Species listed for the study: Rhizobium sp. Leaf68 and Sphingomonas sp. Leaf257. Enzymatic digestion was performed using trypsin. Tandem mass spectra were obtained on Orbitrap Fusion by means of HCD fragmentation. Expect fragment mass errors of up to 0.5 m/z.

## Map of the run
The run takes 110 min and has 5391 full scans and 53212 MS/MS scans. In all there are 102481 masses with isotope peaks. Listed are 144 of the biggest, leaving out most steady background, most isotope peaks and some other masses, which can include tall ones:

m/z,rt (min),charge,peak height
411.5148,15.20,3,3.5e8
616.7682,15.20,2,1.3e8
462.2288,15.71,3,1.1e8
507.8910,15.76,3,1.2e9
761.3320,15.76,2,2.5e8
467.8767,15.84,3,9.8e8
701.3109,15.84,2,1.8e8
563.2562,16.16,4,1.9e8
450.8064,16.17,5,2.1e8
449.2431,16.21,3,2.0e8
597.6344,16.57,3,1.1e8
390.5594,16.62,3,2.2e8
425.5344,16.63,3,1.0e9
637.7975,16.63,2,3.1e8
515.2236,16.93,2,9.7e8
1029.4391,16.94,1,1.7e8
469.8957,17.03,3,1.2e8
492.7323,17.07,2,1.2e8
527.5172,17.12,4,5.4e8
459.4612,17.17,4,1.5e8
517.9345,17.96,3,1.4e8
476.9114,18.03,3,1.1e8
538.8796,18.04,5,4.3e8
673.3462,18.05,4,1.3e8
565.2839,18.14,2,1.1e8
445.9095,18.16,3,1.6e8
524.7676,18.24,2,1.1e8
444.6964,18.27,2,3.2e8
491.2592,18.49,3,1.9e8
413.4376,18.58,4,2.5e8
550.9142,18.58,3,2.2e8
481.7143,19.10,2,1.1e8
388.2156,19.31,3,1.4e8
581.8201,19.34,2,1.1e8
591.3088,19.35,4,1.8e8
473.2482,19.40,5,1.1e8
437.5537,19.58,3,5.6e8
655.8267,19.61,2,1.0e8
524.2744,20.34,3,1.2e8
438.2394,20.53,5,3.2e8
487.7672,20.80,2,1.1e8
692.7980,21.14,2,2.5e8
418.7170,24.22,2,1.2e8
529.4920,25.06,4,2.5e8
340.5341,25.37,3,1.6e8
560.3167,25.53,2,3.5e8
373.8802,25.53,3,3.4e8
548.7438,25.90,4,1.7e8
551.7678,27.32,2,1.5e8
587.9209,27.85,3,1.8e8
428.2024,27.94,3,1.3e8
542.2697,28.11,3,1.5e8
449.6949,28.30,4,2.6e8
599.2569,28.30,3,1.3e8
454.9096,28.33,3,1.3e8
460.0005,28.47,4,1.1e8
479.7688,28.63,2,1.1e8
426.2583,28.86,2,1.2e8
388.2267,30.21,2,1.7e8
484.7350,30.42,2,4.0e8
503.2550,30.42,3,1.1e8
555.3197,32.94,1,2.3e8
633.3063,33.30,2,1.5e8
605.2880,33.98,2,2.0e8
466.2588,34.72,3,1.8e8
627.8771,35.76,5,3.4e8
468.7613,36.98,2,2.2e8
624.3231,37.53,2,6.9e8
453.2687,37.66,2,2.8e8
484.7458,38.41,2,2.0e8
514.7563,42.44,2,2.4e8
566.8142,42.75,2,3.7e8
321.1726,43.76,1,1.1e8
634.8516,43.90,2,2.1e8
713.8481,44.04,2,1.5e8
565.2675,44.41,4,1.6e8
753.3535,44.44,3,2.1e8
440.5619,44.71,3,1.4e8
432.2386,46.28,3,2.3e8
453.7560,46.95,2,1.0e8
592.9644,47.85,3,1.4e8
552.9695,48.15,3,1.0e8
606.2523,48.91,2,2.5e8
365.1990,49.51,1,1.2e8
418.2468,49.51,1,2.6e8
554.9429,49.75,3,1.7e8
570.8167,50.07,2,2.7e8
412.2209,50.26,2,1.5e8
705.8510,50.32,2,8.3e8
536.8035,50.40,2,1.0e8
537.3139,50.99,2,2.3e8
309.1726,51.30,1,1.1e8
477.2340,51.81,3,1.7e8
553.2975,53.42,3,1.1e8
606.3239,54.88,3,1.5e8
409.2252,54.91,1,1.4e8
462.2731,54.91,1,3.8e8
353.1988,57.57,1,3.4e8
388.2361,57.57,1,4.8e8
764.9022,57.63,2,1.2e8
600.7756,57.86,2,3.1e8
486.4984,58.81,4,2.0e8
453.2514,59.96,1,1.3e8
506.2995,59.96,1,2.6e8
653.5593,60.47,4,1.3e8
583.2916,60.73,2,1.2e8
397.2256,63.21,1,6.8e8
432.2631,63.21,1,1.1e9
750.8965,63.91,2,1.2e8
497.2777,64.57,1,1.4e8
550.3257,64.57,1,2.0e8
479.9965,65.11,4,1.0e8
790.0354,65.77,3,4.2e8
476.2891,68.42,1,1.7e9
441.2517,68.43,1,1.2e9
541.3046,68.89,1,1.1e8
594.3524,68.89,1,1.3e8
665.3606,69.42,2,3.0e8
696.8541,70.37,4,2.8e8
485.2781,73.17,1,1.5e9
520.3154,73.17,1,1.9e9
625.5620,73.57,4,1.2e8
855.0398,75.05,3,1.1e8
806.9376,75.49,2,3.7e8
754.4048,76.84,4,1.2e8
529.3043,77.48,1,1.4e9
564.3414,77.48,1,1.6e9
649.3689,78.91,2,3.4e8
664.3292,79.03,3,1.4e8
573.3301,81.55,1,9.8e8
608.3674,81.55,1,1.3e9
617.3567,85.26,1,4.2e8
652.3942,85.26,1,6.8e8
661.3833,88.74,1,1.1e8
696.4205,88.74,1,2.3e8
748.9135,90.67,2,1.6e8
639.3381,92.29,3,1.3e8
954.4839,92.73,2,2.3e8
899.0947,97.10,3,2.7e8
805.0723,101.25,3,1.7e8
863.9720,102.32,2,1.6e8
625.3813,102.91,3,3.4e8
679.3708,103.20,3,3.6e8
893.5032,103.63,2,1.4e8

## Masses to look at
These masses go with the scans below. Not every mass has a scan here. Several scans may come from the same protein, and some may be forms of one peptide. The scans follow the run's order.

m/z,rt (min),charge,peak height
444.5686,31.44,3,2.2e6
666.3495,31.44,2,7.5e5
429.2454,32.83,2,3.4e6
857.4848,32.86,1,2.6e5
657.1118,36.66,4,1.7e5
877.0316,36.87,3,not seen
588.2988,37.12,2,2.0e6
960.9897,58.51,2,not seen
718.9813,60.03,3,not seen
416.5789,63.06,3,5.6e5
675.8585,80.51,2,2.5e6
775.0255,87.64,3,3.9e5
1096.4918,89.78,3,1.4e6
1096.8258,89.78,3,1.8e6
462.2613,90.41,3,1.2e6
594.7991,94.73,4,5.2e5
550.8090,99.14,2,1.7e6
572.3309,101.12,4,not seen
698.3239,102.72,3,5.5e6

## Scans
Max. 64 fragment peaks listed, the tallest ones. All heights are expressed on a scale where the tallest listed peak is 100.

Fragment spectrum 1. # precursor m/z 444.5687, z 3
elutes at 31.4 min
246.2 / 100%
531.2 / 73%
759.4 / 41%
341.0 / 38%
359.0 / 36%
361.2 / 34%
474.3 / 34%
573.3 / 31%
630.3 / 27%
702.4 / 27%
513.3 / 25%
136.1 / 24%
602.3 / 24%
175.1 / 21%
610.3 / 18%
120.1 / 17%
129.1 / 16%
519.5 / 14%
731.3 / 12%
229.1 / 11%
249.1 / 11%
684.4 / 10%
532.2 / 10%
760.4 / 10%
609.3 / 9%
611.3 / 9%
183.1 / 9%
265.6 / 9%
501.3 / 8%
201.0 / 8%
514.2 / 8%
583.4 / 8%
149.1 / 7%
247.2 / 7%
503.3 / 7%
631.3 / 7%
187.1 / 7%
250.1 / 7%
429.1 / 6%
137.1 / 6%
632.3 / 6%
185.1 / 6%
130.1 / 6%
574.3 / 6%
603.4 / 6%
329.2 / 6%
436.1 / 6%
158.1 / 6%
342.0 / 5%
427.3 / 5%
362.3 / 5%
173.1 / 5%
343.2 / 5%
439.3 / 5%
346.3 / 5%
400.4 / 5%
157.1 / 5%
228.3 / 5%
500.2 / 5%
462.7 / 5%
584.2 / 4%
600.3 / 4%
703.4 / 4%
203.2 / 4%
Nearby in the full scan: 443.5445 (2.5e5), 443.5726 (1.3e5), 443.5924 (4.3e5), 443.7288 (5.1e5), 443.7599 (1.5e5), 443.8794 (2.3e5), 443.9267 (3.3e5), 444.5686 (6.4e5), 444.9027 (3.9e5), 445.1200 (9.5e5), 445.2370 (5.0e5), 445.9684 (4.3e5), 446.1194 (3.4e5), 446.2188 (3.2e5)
Identified fragments:
ion	m/z
y1+	175.1
y2+	246.2
y3+	361.2
y4+	474.3
y5+	573.3
y6+	702.4
b3+	329.2
b5+	531.2
b6+	630.3
b7+	759.4
y1-H2O+	157.1
y2-NH3+	229.1
y6-H2O+	684.4
b4-NH3+	427.3
b5-H2O+	513.3
a1+	129.1
y3+ iso1	362.3
b5+ iso1	532.2
y5+ iso1	574.3
b6+ iso1	631.3
y6+ iso1	703.4
b7+ iso1	760.4
Candidate sequences:
#1 RATDSVEVIDAR [almost certain, 99%]

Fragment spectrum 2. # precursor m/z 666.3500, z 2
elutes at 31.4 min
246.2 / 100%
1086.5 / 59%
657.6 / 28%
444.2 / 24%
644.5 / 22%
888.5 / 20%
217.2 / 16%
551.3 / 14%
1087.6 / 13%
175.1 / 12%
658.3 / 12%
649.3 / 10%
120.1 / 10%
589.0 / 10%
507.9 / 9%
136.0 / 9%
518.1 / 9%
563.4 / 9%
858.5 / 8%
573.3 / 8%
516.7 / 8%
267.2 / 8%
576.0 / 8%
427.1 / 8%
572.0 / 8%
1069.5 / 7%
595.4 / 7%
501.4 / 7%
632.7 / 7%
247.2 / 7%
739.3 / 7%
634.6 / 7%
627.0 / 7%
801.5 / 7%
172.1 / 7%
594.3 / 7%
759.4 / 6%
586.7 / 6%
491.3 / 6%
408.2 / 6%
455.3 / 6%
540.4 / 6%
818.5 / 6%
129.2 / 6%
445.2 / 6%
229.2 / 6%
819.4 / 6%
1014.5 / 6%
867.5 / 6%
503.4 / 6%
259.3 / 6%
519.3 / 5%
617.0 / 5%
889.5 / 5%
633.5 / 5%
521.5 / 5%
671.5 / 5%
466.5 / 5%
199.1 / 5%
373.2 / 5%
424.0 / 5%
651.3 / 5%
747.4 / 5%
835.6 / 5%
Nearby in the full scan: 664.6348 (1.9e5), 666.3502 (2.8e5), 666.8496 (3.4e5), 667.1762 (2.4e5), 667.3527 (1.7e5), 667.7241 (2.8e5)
Same neutral mass as scan 1, in a different charge state and at about the same time. The peaks in common include that scan's b7+, y1+, y2+ and y5+.
Identified fragments:
ion	m/z
y1+	175.1
y2+	246.2
y5+	573.3
y7+	801.5
y8+	888.5
b4+	444.2
b7+	759.4
b8+	858.5
b10+	1086.5
y2-NH3+	229.2
b10-NH3+	1069.5
a1+	129.2
precursor-H2O++	657.6
precursor-NH3++	658.3
b4+ iso1	445.2
y8+ iso1	889.5
b10+ iso1	1087.6
Candidate sequences:
#1 RATDSVEVIDAR [almost certain, 99%]

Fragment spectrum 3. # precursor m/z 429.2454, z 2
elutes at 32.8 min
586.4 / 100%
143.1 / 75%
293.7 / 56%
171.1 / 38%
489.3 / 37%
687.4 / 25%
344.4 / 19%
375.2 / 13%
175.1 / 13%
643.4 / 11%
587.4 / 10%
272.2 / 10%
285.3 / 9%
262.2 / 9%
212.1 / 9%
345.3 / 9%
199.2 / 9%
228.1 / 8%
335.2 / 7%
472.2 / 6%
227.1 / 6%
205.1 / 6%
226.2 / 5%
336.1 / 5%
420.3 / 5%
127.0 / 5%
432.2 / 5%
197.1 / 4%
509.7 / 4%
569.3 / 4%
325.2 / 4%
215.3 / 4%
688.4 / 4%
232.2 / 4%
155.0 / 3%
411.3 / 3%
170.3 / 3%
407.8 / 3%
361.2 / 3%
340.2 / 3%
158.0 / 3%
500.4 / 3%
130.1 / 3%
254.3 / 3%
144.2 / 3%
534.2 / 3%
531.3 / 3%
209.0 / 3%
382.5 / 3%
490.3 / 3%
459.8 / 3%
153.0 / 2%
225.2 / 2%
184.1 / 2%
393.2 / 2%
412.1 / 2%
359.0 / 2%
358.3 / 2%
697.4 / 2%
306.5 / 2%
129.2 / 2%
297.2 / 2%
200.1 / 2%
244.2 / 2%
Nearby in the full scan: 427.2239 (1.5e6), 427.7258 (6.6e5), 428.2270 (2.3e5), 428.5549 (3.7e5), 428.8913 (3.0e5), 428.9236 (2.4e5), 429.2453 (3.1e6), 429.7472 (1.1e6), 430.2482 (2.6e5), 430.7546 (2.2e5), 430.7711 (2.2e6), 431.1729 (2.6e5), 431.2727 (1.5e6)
Identified fragments:
ion	m/z
y1+	175.1
y2+	262.2
y3+	375.2
y4+	489.3
y5+	586.4
y5++	293.7
y6+	687.4
y6++	344.4
b2+	171.1
b3+	272.2
y4-NH3+	472.2
y5-NH3+	569.3
b2-H2O+	153.0
a2+	143.1
y4+ iso1	490.3
y5+ iso1	587.4
y6+ iso1	688.4
Candidate sequences:
#1 GITPNLSR [highly likely, 90%]

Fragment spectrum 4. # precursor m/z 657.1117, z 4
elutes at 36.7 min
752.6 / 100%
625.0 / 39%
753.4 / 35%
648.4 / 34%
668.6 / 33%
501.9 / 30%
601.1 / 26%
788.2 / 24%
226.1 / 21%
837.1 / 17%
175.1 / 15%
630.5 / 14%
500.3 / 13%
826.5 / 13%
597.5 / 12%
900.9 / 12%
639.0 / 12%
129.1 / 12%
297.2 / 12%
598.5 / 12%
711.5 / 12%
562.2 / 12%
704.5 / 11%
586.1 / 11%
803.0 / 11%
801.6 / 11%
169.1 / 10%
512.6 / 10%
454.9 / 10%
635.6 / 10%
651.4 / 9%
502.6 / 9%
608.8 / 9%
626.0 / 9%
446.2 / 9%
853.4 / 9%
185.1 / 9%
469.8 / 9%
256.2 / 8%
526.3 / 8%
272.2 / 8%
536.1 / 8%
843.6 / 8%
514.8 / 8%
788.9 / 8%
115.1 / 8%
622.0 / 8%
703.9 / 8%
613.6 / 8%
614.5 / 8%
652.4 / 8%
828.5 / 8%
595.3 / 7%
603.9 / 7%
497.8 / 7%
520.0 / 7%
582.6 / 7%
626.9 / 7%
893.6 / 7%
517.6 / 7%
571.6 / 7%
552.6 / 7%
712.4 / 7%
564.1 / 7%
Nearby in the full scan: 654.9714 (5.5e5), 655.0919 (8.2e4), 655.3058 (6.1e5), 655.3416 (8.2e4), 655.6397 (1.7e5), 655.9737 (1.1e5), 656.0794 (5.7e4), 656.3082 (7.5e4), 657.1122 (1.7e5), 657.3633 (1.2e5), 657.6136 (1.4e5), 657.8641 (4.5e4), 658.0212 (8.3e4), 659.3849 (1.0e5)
Identified fragments:
ion	m/z
y1+	175.1
y12++	625.0
y13++	668.6
y13+++	446.2
y14++	703.9
y14+++	469.8
y15++	752.6
y16++	788.2
y18++	900.9
b9+	826.5
b11++	526.3
b12++	562.2
a2+	115.1
a8+	711.5
y9++ or b6+	512.6
Candidate sequences:
#1 AAAIKGQVSPQAPASPGAPAQEPGIRR [highly likely, 90%]

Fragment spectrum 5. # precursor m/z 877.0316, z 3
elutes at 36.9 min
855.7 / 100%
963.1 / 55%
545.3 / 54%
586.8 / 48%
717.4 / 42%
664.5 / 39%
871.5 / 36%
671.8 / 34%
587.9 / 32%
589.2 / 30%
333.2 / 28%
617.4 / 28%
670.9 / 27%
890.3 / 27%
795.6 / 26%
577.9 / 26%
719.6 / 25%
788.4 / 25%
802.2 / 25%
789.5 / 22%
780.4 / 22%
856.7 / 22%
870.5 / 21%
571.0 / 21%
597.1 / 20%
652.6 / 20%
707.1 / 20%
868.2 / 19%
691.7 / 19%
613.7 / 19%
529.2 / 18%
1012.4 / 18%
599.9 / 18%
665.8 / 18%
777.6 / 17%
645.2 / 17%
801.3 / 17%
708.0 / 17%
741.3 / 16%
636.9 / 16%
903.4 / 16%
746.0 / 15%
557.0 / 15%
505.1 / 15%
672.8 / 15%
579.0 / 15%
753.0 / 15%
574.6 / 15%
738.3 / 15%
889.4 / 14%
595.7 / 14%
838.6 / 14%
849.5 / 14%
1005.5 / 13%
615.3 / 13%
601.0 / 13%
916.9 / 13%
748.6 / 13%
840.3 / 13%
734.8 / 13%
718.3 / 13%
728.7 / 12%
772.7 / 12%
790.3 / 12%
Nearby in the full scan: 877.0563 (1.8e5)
Identified fragments: none made
Candidate sequences: unidentified

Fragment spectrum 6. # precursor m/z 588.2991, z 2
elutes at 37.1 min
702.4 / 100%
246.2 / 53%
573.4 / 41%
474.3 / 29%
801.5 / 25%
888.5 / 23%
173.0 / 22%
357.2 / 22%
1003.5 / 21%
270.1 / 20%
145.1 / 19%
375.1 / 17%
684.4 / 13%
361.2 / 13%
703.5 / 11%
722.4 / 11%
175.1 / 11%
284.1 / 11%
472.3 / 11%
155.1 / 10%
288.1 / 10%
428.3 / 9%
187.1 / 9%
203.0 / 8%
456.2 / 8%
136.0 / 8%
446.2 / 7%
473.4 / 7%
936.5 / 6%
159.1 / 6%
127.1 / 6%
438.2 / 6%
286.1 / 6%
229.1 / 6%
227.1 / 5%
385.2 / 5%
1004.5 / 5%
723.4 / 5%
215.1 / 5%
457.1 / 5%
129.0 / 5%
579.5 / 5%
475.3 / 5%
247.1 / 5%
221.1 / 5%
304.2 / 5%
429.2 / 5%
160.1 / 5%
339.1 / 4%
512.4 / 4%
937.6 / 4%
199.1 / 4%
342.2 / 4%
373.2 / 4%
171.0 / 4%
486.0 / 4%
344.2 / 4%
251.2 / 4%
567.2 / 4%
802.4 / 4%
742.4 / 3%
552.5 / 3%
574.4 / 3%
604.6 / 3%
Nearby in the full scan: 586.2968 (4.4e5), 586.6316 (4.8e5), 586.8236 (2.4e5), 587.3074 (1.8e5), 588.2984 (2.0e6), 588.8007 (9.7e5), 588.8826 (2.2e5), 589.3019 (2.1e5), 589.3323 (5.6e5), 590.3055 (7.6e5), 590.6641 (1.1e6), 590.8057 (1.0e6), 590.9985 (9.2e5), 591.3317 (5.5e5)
Compared with scan 1, this peptide measures about 156.10 Da lighter. Recurring here: scan 1's y1+, y2+, y3+, y5+ and y6+. Shifted by that mass: scan 1's b3+ to 173.0 (b2+ here), b5+ to 375.1 (b4+ here).
Identified fragments:
ion	m/z
y1+	175.1
y2+	246.2
y3+	361.2
y5+	573.4
y6+	702.4
y7+	801.5
y8+	888.5
y9+	1003.5
b2+	173.0
b3+	288.1
b4+	375.1
y2-NH3+	229.1
y3-NH3+	344.2
b2-H2O+	155.1
b3-H2O+	270.1
b4-H2O+	357.2
a2+	145.1
a5+	446.2
y4+ or b5+	474.3
y6-H2O+ or b7-H2O+	684.4
y5+ iso1	574.4
y6+ iso1	703.5
y7+ iso1	802.4
y9+ iso1	1004.5
Candidate sequences:
#1 ATDSVEVIDAR [almost certain, 99%]

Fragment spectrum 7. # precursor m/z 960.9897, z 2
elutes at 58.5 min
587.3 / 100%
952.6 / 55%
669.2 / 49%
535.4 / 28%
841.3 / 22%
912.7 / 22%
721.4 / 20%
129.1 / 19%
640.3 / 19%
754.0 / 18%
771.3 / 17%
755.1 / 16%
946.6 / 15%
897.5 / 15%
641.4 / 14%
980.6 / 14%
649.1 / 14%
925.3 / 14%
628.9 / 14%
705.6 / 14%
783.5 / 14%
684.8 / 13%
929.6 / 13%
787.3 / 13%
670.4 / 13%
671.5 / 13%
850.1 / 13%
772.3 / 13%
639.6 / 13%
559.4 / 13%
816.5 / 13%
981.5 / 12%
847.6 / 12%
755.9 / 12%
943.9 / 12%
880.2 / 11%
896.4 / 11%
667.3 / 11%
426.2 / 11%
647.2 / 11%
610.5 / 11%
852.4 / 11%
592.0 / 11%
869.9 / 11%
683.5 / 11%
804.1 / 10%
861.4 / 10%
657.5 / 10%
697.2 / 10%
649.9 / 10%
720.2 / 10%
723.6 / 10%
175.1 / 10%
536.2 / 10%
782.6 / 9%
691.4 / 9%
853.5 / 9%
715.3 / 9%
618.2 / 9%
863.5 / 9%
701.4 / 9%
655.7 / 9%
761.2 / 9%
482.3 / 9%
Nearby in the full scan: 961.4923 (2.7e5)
Identified fragments:
ion	m/z
y1+	175.1
y5+	535.4
y7+	721.4
y8+	852.4
y9+	980.6
b4+	426.2
b7+	771.3
y5+ iso1	536.2
Candidate sequences:
#1 KLLADDDGLQMSVSATTR [highly likely, 90%]

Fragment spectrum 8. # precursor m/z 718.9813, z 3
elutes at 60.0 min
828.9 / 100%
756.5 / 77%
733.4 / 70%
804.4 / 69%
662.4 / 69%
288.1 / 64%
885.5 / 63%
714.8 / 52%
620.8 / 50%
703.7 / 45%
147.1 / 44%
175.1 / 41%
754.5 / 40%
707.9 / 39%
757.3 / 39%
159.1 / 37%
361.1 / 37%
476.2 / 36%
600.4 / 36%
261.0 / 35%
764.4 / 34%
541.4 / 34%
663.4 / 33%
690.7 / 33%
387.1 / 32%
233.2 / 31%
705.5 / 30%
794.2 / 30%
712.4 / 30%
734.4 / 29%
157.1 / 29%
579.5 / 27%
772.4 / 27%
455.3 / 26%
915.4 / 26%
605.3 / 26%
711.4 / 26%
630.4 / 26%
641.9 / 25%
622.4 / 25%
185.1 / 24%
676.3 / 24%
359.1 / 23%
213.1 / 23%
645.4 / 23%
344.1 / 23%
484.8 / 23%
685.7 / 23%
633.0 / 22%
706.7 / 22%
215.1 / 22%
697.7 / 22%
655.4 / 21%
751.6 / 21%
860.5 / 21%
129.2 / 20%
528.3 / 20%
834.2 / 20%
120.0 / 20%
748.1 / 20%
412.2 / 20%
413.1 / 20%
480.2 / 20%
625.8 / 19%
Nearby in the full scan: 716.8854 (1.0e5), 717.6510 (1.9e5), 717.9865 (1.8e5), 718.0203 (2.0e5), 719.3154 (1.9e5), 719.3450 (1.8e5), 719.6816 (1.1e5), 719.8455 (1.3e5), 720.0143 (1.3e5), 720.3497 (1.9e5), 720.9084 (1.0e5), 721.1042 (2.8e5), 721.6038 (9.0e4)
Identified fragments:
ion	m/z
y1+	175.1
y3+	361.1
y4+	476.2
y5+	662.4
y6+	733.4
y7+	804.4
b2+	261.0
b7+	754.5
b12++	676.3
y1-H2O+	157.1
y2-NH3+	215.1
y3-NH3+	344.1
y5-NH3+	645.4
y8-NH3+	915.4
a2+	233.2
W immonium	159.1
y5+ iso1	663.4
y6+ iso1	734.4
Candidate sequences:
#1 MEGTPHTWPDAQAAWDEGR [almost certain, 99%]

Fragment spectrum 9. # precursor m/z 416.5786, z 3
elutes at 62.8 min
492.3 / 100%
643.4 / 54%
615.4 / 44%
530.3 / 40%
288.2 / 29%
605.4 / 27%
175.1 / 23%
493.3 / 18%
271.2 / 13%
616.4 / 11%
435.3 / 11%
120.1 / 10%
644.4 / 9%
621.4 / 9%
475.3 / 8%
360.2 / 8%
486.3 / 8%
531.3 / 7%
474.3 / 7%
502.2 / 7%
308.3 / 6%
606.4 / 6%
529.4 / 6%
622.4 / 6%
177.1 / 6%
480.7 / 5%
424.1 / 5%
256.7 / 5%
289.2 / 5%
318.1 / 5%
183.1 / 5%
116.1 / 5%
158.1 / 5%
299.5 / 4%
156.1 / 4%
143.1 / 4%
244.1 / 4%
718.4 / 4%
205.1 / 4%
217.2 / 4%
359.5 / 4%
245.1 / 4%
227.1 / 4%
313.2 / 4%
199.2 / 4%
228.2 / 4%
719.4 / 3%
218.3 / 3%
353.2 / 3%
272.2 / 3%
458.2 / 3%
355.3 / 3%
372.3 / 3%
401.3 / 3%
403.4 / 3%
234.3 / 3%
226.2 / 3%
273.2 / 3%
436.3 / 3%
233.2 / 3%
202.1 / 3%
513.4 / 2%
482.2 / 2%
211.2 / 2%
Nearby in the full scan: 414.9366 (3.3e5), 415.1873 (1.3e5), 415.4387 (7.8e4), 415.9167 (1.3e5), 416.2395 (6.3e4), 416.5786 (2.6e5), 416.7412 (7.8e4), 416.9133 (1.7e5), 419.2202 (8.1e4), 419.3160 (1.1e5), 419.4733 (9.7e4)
Identified fragments:
ion	m/z
y1+	175.1
y2+	288.2
y3+	435.3
y4+	492.3
y5+	605.4
y6+	718.4
y6++	360.2
b2+	244.1
b5+	530.3
b6+	643.4
y2-NH3+	271.2
y4-H2O+	474.3
y4-NH3+	475.3
b2-NH3+	227.1
F immonium	120.1
y3+ iso1	436.3
y4+ iso1	493.3
b5+ iso1	531.3
y5+ iso1	606.4
b6+ iso1	644.4
Candidate sequences:
#1 SRQTGLIGFIR [almost certain, 99%]

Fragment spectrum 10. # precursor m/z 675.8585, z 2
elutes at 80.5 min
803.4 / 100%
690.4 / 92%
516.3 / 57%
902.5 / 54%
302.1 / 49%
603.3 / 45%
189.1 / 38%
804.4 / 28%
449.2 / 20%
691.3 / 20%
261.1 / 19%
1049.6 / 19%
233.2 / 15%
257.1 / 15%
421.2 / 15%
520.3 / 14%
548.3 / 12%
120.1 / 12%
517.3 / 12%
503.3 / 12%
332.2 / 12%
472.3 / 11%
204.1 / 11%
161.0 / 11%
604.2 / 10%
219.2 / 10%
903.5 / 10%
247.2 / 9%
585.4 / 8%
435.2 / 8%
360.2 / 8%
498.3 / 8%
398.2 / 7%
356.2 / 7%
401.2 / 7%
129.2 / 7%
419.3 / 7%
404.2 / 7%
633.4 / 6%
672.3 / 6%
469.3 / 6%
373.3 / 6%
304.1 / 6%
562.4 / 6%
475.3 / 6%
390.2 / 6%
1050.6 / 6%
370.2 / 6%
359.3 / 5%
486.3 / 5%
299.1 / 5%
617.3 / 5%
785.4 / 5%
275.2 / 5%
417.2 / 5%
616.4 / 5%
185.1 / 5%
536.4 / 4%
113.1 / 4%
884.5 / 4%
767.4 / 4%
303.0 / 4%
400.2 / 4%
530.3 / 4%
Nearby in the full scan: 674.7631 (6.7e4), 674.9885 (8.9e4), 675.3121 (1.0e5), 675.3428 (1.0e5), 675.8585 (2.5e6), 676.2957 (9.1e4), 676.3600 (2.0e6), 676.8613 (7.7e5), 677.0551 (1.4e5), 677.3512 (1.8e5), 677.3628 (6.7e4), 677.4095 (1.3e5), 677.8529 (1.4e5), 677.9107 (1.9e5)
Identified fragments:
ion	m/z
y2+	204.1
y3+	275.2
y4+	332.2
y5+	419.3
y6+	516.3
y7+	603.3
y8+	690.4
y9+	803.4
y10+	902.5
y11+	1049.6
b2+	189.1
b3+	302.1
b4+	449.2
b5+	548.3
y1-H2O+	129.2
y3-H2O+	257.1
y5-H2O+	401.2
y6-H2O+	498.3
y7-H2O+	585.4
y8-H2O+	672.3
y9-H2O+	785.4
y10-H2O+	884.5
b5-H2O+	530.3
a2+	161.0
a4+	421.2
a5+	520.3
a6+	633.4
F immonium	120.1
y6+ iso1	517.3
y7+ iso1	604.2
y8+ iso1	691.3
y9+ iso1	804.4
y10+ iso1	903.5
y11+ iso1	1050.6
Candidate sequences:
#1 GMLFVLSSPSGAGK [almost certain, 99%]

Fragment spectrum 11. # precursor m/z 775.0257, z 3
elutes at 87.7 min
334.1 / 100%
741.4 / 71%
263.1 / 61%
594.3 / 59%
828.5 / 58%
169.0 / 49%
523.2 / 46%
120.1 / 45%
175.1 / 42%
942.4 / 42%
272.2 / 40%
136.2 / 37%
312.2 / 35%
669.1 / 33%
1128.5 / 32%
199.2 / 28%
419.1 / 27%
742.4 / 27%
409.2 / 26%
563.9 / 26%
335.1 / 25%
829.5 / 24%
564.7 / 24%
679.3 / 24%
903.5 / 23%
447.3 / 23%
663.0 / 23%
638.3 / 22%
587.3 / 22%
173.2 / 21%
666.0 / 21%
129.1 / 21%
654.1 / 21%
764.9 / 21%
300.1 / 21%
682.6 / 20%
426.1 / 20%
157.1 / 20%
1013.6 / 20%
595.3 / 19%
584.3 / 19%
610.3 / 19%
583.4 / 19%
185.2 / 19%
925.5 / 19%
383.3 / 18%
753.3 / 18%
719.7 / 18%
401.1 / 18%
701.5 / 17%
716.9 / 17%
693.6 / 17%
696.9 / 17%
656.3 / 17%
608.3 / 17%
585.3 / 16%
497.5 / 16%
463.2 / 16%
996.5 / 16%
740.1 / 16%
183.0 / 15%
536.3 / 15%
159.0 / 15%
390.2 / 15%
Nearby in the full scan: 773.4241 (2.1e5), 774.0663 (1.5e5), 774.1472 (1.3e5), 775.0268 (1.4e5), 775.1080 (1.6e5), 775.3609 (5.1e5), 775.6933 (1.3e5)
Identified fragments: none made
Candidate sequences: unassigned

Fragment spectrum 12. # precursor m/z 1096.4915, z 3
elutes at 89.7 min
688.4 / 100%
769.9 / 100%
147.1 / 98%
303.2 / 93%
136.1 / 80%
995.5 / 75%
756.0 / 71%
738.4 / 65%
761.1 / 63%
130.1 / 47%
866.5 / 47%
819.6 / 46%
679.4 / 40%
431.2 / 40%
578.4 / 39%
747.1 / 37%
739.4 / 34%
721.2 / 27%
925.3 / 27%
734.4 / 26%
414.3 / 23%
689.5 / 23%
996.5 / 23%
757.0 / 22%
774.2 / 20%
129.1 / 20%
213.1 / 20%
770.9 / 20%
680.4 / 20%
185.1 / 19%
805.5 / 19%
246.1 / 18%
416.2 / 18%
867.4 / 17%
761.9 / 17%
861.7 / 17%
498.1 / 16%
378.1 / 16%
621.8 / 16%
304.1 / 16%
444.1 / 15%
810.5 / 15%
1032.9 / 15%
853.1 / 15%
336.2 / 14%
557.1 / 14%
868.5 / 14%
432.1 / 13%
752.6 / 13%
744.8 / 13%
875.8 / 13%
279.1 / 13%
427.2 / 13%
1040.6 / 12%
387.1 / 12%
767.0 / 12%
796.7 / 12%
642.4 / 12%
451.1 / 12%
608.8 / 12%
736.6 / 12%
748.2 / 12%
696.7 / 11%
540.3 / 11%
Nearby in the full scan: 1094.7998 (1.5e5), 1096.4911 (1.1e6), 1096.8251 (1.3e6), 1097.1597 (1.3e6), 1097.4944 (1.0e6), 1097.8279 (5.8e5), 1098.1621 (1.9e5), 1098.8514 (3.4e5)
Identified fragments:
ion	m/z
y1+	147.1
y2+	246.1
y3+	303.2
y4+	431.2
y5+	578.4
y6+	738.4
y7+	866.5
y8+	995.5
b4+	416.2
b12++	688.4
b14++	819.6
y1-H2O+	129.1
y1-NH3+	130.1
y4-NH3+	414.3
b14-H2O++	810.5
y15++ or b15++	875.8
Y immonium	136.1
y4+ iso1	432.1
y7+ iso1	867.4
y8+ iso1	996.5
Candidate sequences:
#1 ATNEVSHWDGYDYVLVNDDVEQC[+57.0215]FQGVK [almost certain, 99%]

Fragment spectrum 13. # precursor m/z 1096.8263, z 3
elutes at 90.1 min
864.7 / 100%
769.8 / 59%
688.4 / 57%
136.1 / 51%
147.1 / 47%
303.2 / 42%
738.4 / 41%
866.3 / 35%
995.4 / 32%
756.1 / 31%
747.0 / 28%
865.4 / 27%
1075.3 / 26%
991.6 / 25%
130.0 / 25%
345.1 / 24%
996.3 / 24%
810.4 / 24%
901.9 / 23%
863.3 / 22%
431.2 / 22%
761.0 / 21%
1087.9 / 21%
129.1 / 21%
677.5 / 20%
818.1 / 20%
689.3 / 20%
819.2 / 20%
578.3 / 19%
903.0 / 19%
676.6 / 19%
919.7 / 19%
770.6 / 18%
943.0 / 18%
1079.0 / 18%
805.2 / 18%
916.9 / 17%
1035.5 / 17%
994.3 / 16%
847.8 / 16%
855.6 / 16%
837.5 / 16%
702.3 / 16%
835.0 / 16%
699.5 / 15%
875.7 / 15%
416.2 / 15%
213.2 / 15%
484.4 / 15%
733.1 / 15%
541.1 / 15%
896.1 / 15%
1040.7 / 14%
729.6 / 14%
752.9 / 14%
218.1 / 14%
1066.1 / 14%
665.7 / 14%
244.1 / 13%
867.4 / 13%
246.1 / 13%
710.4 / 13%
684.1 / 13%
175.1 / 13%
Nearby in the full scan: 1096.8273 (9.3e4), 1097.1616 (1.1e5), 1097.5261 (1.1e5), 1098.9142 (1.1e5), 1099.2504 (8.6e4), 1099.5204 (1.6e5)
Identified fragments:
ion	m/z
y1+	147.1
y2+	246.1
y3+	303.2
y4+	431.2
y5+	578.3
y6+	738.4
y7+	866.3
y8+	995.4
b4+	416.2
b12++	688.4
b13++	769.8
y1-H2O+	129.1
y1-NH3+	130.0
b14-H2O++	810.4
y15++ or b15++	875.7
Y immonium	136.1
y7+ iso1	867.4
y8+ iso1	996.3
Candidate sequences:
#1 ATNEVSHWDGYDYVLVNDDVEQC[+57.0215]FQGVK picked at isotope +1 [almost certain, 98%]

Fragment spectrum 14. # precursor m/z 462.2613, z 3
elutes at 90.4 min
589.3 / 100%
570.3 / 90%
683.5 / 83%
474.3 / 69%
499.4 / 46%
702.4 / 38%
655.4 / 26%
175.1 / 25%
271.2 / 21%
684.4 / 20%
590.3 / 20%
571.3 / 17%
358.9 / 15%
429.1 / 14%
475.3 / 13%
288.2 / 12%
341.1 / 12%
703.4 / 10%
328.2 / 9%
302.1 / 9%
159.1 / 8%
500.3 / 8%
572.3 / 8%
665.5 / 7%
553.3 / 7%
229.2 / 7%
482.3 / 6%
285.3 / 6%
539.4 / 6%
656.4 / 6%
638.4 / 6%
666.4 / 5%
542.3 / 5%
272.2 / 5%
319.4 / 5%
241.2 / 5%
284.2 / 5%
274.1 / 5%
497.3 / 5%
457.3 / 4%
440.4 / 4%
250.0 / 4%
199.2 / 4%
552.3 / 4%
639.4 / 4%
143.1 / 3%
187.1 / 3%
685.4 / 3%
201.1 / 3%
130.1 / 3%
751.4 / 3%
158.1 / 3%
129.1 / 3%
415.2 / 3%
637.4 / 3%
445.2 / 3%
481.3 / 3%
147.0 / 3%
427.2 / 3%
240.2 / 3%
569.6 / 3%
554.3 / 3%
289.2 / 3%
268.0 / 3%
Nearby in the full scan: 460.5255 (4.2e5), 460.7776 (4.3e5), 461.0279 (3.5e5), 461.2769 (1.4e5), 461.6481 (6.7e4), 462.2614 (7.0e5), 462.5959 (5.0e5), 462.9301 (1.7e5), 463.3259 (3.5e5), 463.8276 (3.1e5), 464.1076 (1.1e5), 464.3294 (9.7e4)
Identified fragments:
ion	m/z
y1+	175.1
y2+	288.2
y3+	474.3
y4+	589.3
y5+	702.4
b4+	499.4
b5+	570.3
b6+	683.5
y1-NH3+	158.1
y2-NH3+	271.2
y3-NH3+	457.3
b5-H2O+	552.3
W immonium	159.1
y3+ iso1	475.3
b4+ iso1	500.3
y4+ iso1	590.3
b6+ iso1	684.4
y5+ iso1	703.4
Candidate sequences:
#1 QRVDALIDWLR [almost certain, 99%]

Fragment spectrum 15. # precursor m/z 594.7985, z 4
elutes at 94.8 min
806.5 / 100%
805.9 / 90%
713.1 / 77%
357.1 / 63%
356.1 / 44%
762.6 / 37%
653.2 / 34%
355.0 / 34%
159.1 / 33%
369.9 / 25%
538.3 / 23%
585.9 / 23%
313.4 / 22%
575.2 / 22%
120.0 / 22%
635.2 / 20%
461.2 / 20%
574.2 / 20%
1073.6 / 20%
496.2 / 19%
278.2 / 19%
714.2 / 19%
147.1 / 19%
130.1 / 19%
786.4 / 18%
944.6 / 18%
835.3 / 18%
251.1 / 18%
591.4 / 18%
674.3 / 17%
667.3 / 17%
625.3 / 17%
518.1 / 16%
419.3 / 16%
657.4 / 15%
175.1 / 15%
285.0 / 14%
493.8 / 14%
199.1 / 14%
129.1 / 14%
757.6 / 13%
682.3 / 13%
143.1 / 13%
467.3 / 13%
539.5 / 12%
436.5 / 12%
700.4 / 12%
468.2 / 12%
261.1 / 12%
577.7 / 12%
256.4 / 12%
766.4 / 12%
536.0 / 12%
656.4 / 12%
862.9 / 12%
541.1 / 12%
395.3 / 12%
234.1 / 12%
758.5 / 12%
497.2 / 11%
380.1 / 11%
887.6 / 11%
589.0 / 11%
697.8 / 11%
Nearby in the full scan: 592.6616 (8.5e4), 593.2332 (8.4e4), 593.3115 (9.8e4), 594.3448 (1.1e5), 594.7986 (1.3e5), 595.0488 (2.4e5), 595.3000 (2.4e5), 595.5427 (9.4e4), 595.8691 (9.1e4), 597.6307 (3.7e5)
Identified fragments:
ion	m/z
y1+	147.1
y2+	278.2
y4+	538.3
y5+	667.3
y10++	656.4
y11++	713.1
y12++	762.6
y13++	805.9
y14++	862.9
b2+	251.1
b3+	380.1
b4+	467.3
b5+	653.2
b6+	766.4
y1-H2O+	129.1
y1-NH3+	130.1
F immonium	120.0
W immonium	159.1
Candidate sequences:
#1 LHESWLSVLRPEFDEPYMK [almost certain, 99%]

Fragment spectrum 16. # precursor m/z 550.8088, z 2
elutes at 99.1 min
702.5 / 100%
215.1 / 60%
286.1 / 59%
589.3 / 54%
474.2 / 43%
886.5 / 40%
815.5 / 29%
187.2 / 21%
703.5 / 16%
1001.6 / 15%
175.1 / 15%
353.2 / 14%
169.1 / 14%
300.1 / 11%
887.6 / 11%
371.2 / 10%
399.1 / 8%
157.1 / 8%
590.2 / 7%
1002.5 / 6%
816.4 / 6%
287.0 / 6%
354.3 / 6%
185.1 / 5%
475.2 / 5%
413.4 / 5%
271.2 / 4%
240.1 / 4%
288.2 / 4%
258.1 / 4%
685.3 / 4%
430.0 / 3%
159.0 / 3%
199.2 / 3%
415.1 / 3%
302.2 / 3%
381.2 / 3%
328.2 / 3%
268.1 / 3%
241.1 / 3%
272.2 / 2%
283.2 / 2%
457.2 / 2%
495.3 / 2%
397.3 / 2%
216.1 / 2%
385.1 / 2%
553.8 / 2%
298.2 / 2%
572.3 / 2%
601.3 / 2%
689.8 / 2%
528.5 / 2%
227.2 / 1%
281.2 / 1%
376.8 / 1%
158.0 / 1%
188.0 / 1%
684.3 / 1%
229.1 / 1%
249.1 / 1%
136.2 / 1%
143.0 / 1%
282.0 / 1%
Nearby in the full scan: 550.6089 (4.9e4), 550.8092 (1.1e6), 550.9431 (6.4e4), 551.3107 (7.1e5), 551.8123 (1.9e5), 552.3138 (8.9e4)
Against scan 14, the neutral mass is about 284.16 Da lighter. Recurring here: that scan's y1+, y2+, y3+, y4+ and y5+. Moved by the same mass: that scan's b4+ to 215.1 (b2+ here), b5+ to 286.1 (b3+ here), b6+ to 399.1 (b4+ here).
Identified fragments:
ion	m/z
y1+	175.1
y2+	288.2
y3+	474.2
y4+	589.3
y5+	702.5
y6+	815.5
y7+	886.5
y8+	1001.6
b2+	215.1
b3+	286.1
b4+	399.1
y1-H2O+	157.1
y2-NH3+	271.2
y3-NH3+	457.2
y5-NH3+	685.3
b3-H2O+	268.1
b4-H2O+	381.2
b5-NH3+	495.3
a2+	187.2
a3+	258.1
a4+	371.2
W immonium	159.0
y3+ iso1	475.2
y4+ iso1	590.2
y5+ iso1	703.5
y6+ iso1	816.4
y7+ iso1	887.6
y8+ iso1	1002.5
Candidate sequences:
#1 VDALIDWLR [almost certain, 99%]

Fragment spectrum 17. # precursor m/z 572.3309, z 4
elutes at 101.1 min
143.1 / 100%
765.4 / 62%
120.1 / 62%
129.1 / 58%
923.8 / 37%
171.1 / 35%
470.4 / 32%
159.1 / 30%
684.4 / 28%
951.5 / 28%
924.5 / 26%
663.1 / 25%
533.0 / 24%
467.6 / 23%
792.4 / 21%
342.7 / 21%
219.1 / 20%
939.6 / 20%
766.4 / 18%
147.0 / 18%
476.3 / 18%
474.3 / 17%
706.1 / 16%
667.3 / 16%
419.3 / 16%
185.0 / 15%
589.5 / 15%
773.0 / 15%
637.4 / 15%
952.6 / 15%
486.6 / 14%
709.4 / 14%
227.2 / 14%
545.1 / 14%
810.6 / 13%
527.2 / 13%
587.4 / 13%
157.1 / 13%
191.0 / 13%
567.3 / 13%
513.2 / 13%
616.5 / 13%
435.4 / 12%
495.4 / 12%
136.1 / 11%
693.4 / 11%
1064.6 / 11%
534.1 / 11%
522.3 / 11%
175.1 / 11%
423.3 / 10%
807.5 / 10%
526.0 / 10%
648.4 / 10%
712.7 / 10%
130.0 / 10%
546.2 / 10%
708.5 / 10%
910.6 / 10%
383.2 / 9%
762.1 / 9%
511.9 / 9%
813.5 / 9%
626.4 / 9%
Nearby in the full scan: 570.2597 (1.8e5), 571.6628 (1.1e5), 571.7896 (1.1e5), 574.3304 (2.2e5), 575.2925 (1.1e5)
Identified fragments:
ion	m/z
y1+	147.0
y4+	474.3
y5+	637.4
y7+	765.4
y8+	951.5
y8++	476.3
y9+	1064.6
y10++	589.5
y11++	663.1
y12++	712.7
y13++	762.1
y14++	810.6
y16++	923.8
b2+	171.1
b7+	667.3
y1-H2O+	129.1
a2+	143.1
y7++ or b8++	383.2
F immonium	120.1
Y immonium	136.1
W immonium	159.1
y7+ iso1	766.4
y8+ iso1	952.6
Candidate sequences:
#1 AVAAKPEPVVFILWGAYAQKK [almost certain, 99%]

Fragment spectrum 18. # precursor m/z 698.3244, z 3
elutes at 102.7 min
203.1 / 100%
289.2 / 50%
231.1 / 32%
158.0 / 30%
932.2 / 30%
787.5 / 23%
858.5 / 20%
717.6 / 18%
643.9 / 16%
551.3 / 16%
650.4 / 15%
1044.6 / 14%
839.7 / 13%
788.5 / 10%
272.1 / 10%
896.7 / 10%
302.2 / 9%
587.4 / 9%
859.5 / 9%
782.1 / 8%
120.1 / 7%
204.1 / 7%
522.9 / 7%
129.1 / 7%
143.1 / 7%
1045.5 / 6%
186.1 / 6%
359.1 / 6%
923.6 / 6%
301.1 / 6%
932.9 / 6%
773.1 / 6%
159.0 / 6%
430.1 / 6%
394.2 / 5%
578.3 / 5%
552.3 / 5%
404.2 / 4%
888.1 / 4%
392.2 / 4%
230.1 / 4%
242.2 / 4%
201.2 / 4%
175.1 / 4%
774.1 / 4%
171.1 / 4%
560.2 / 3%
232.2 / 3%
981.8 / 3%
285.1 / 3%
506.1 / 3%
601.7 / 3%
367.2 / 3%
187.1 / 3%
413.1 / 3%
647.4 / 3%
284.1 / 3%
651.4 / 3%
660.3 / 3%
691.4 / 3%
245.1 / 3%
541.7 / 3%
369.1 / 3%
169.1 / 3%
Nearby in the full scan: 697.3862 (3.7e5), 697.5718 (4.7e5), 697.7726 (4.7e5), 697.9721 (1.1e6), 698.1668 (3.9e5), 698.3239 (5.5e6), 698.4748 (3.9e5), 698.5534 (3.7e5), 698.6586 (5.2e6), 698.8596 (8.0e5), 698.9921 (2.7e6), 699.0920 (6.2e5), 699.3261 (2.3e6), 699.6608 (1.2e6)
Identified fragments:
ion	m/z
y1+	175.1
y2+	289.2
y3+	404.2
y4+	551.3
y5+	650.4
y6+	787.5
y6++	394.2
y7+	858.5
y8+	1044.6
y8++	522.9
y9++	587.4
y10++	643.9
y11++	717.6
y12++	782.1
y13++	839.7
y14++	896.7
y15++	932.2
b2+	231.1
b3+	302.2
b6+	660.3
y1-NH3+	158.0
y2-NH3+	272.1
a2+	203.1
F immonium	120.1
y4+ iso1	552.3
y5+ iso1	651.4
y6+ iso1	788.5
y7+ iso1	859.5
y8+ iso1	1045.5
Candidate sequences:
#1 MVANDEFLEWAHVFDNR [almost certain, 99%]

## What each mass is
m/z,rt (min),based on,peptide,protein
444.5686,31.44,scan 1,RATDSVEVIDAR,gmk
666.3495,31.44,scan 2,RATDSVEVIDAR,gmk
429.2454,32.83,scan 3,GITPNLSR,Ectonucleotide pyrophosphatase/phosphodiesterase (A0ABU5LUC2)
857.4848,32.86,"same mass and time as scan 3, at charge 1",GITPNLSR,Ectonucleotide pyrophosphatase/phosphodiesterase (A0ABU5LUC2)
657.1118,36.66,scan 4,AAAIKGQVSPQAPASPGAPAQEPGIRR,phospholipase C (A0ABU5LSC3)
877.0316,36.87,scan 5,unassigned,-
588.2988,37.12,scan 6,ATDSVEVIDAR,gmk
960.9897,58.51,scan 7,KLLADDDGLQMSVSATTR,gmk
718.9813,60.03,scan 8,MEGTPHTWPDAQAAWDEGR,phospholipase C (A0ABU5LSC3)
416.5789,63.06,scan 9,SRQTGLIGFIR,gmk
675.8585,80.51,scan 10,GMLFVLSSPSGAGK,gmk
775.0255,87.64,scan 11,unassigned,-
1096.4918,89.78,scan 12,ATNEVSHWDGYDYVLVNDDVEQC[+57.0215]FQGVK,gmk
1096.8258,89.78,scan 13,ATNEVSHWDGYDYVLVNDDVEQC[+57.0215]FQGVK picked at isotope +1,gmk
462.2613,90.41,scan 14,QRVDALIDWLR,Ectonucleotide pyrophosphatase/phosphodiesterase (A0ABU5LUC2)
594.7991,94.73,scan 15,LHESWLSVLRPEFDEPYMK,ung
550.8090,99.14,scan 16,VDALIDWLR,Ectonucleotide pyrophosphatase/phosphodiesterase (A0ABU5LUC2)
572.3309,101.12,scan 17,AVAAKPEPVVFILWGAYAQKK,ung
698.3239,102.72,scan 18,MVANDEFLEWAHVFDNR,gmk

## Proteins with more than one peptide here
- Scans 1, 2, 6, 7, 9, 10, 12, 13 and 18: 7 peptides of Guanylate kinase (gmk, A0A7Y7QSW9, Sphingomonas sanguinis). These scans cover residues 18-31, 37-54, 77-93, 151-162, 166-193 and 204-214 of its 219 residues.
- Scans 3, 14 and 16: 3 peptides of Ectonucleotide pyrophosphatase/phosphodiesterase (N4G62_15930, A0ABU5LUC2, Sphingomonas sanguinis). These scans cover residues 69-76 and 198-208 of its 436 residues.
- Scans 4 and 8: 2 peptides of phospholipase C (N4G62_12445, A0ABU5LSC3, Sphingomonas sanguinis). These scans cover residues 119-137 and 483-509 of its 682 residues.
- Scans 15 and 17: 2 peptides of Uracil-DNA glycosylase (ung, A0ABU5LMT4, Sphingomonas sanguinis). These scans cover residues 6-24 and 153-173 of its 231 residues.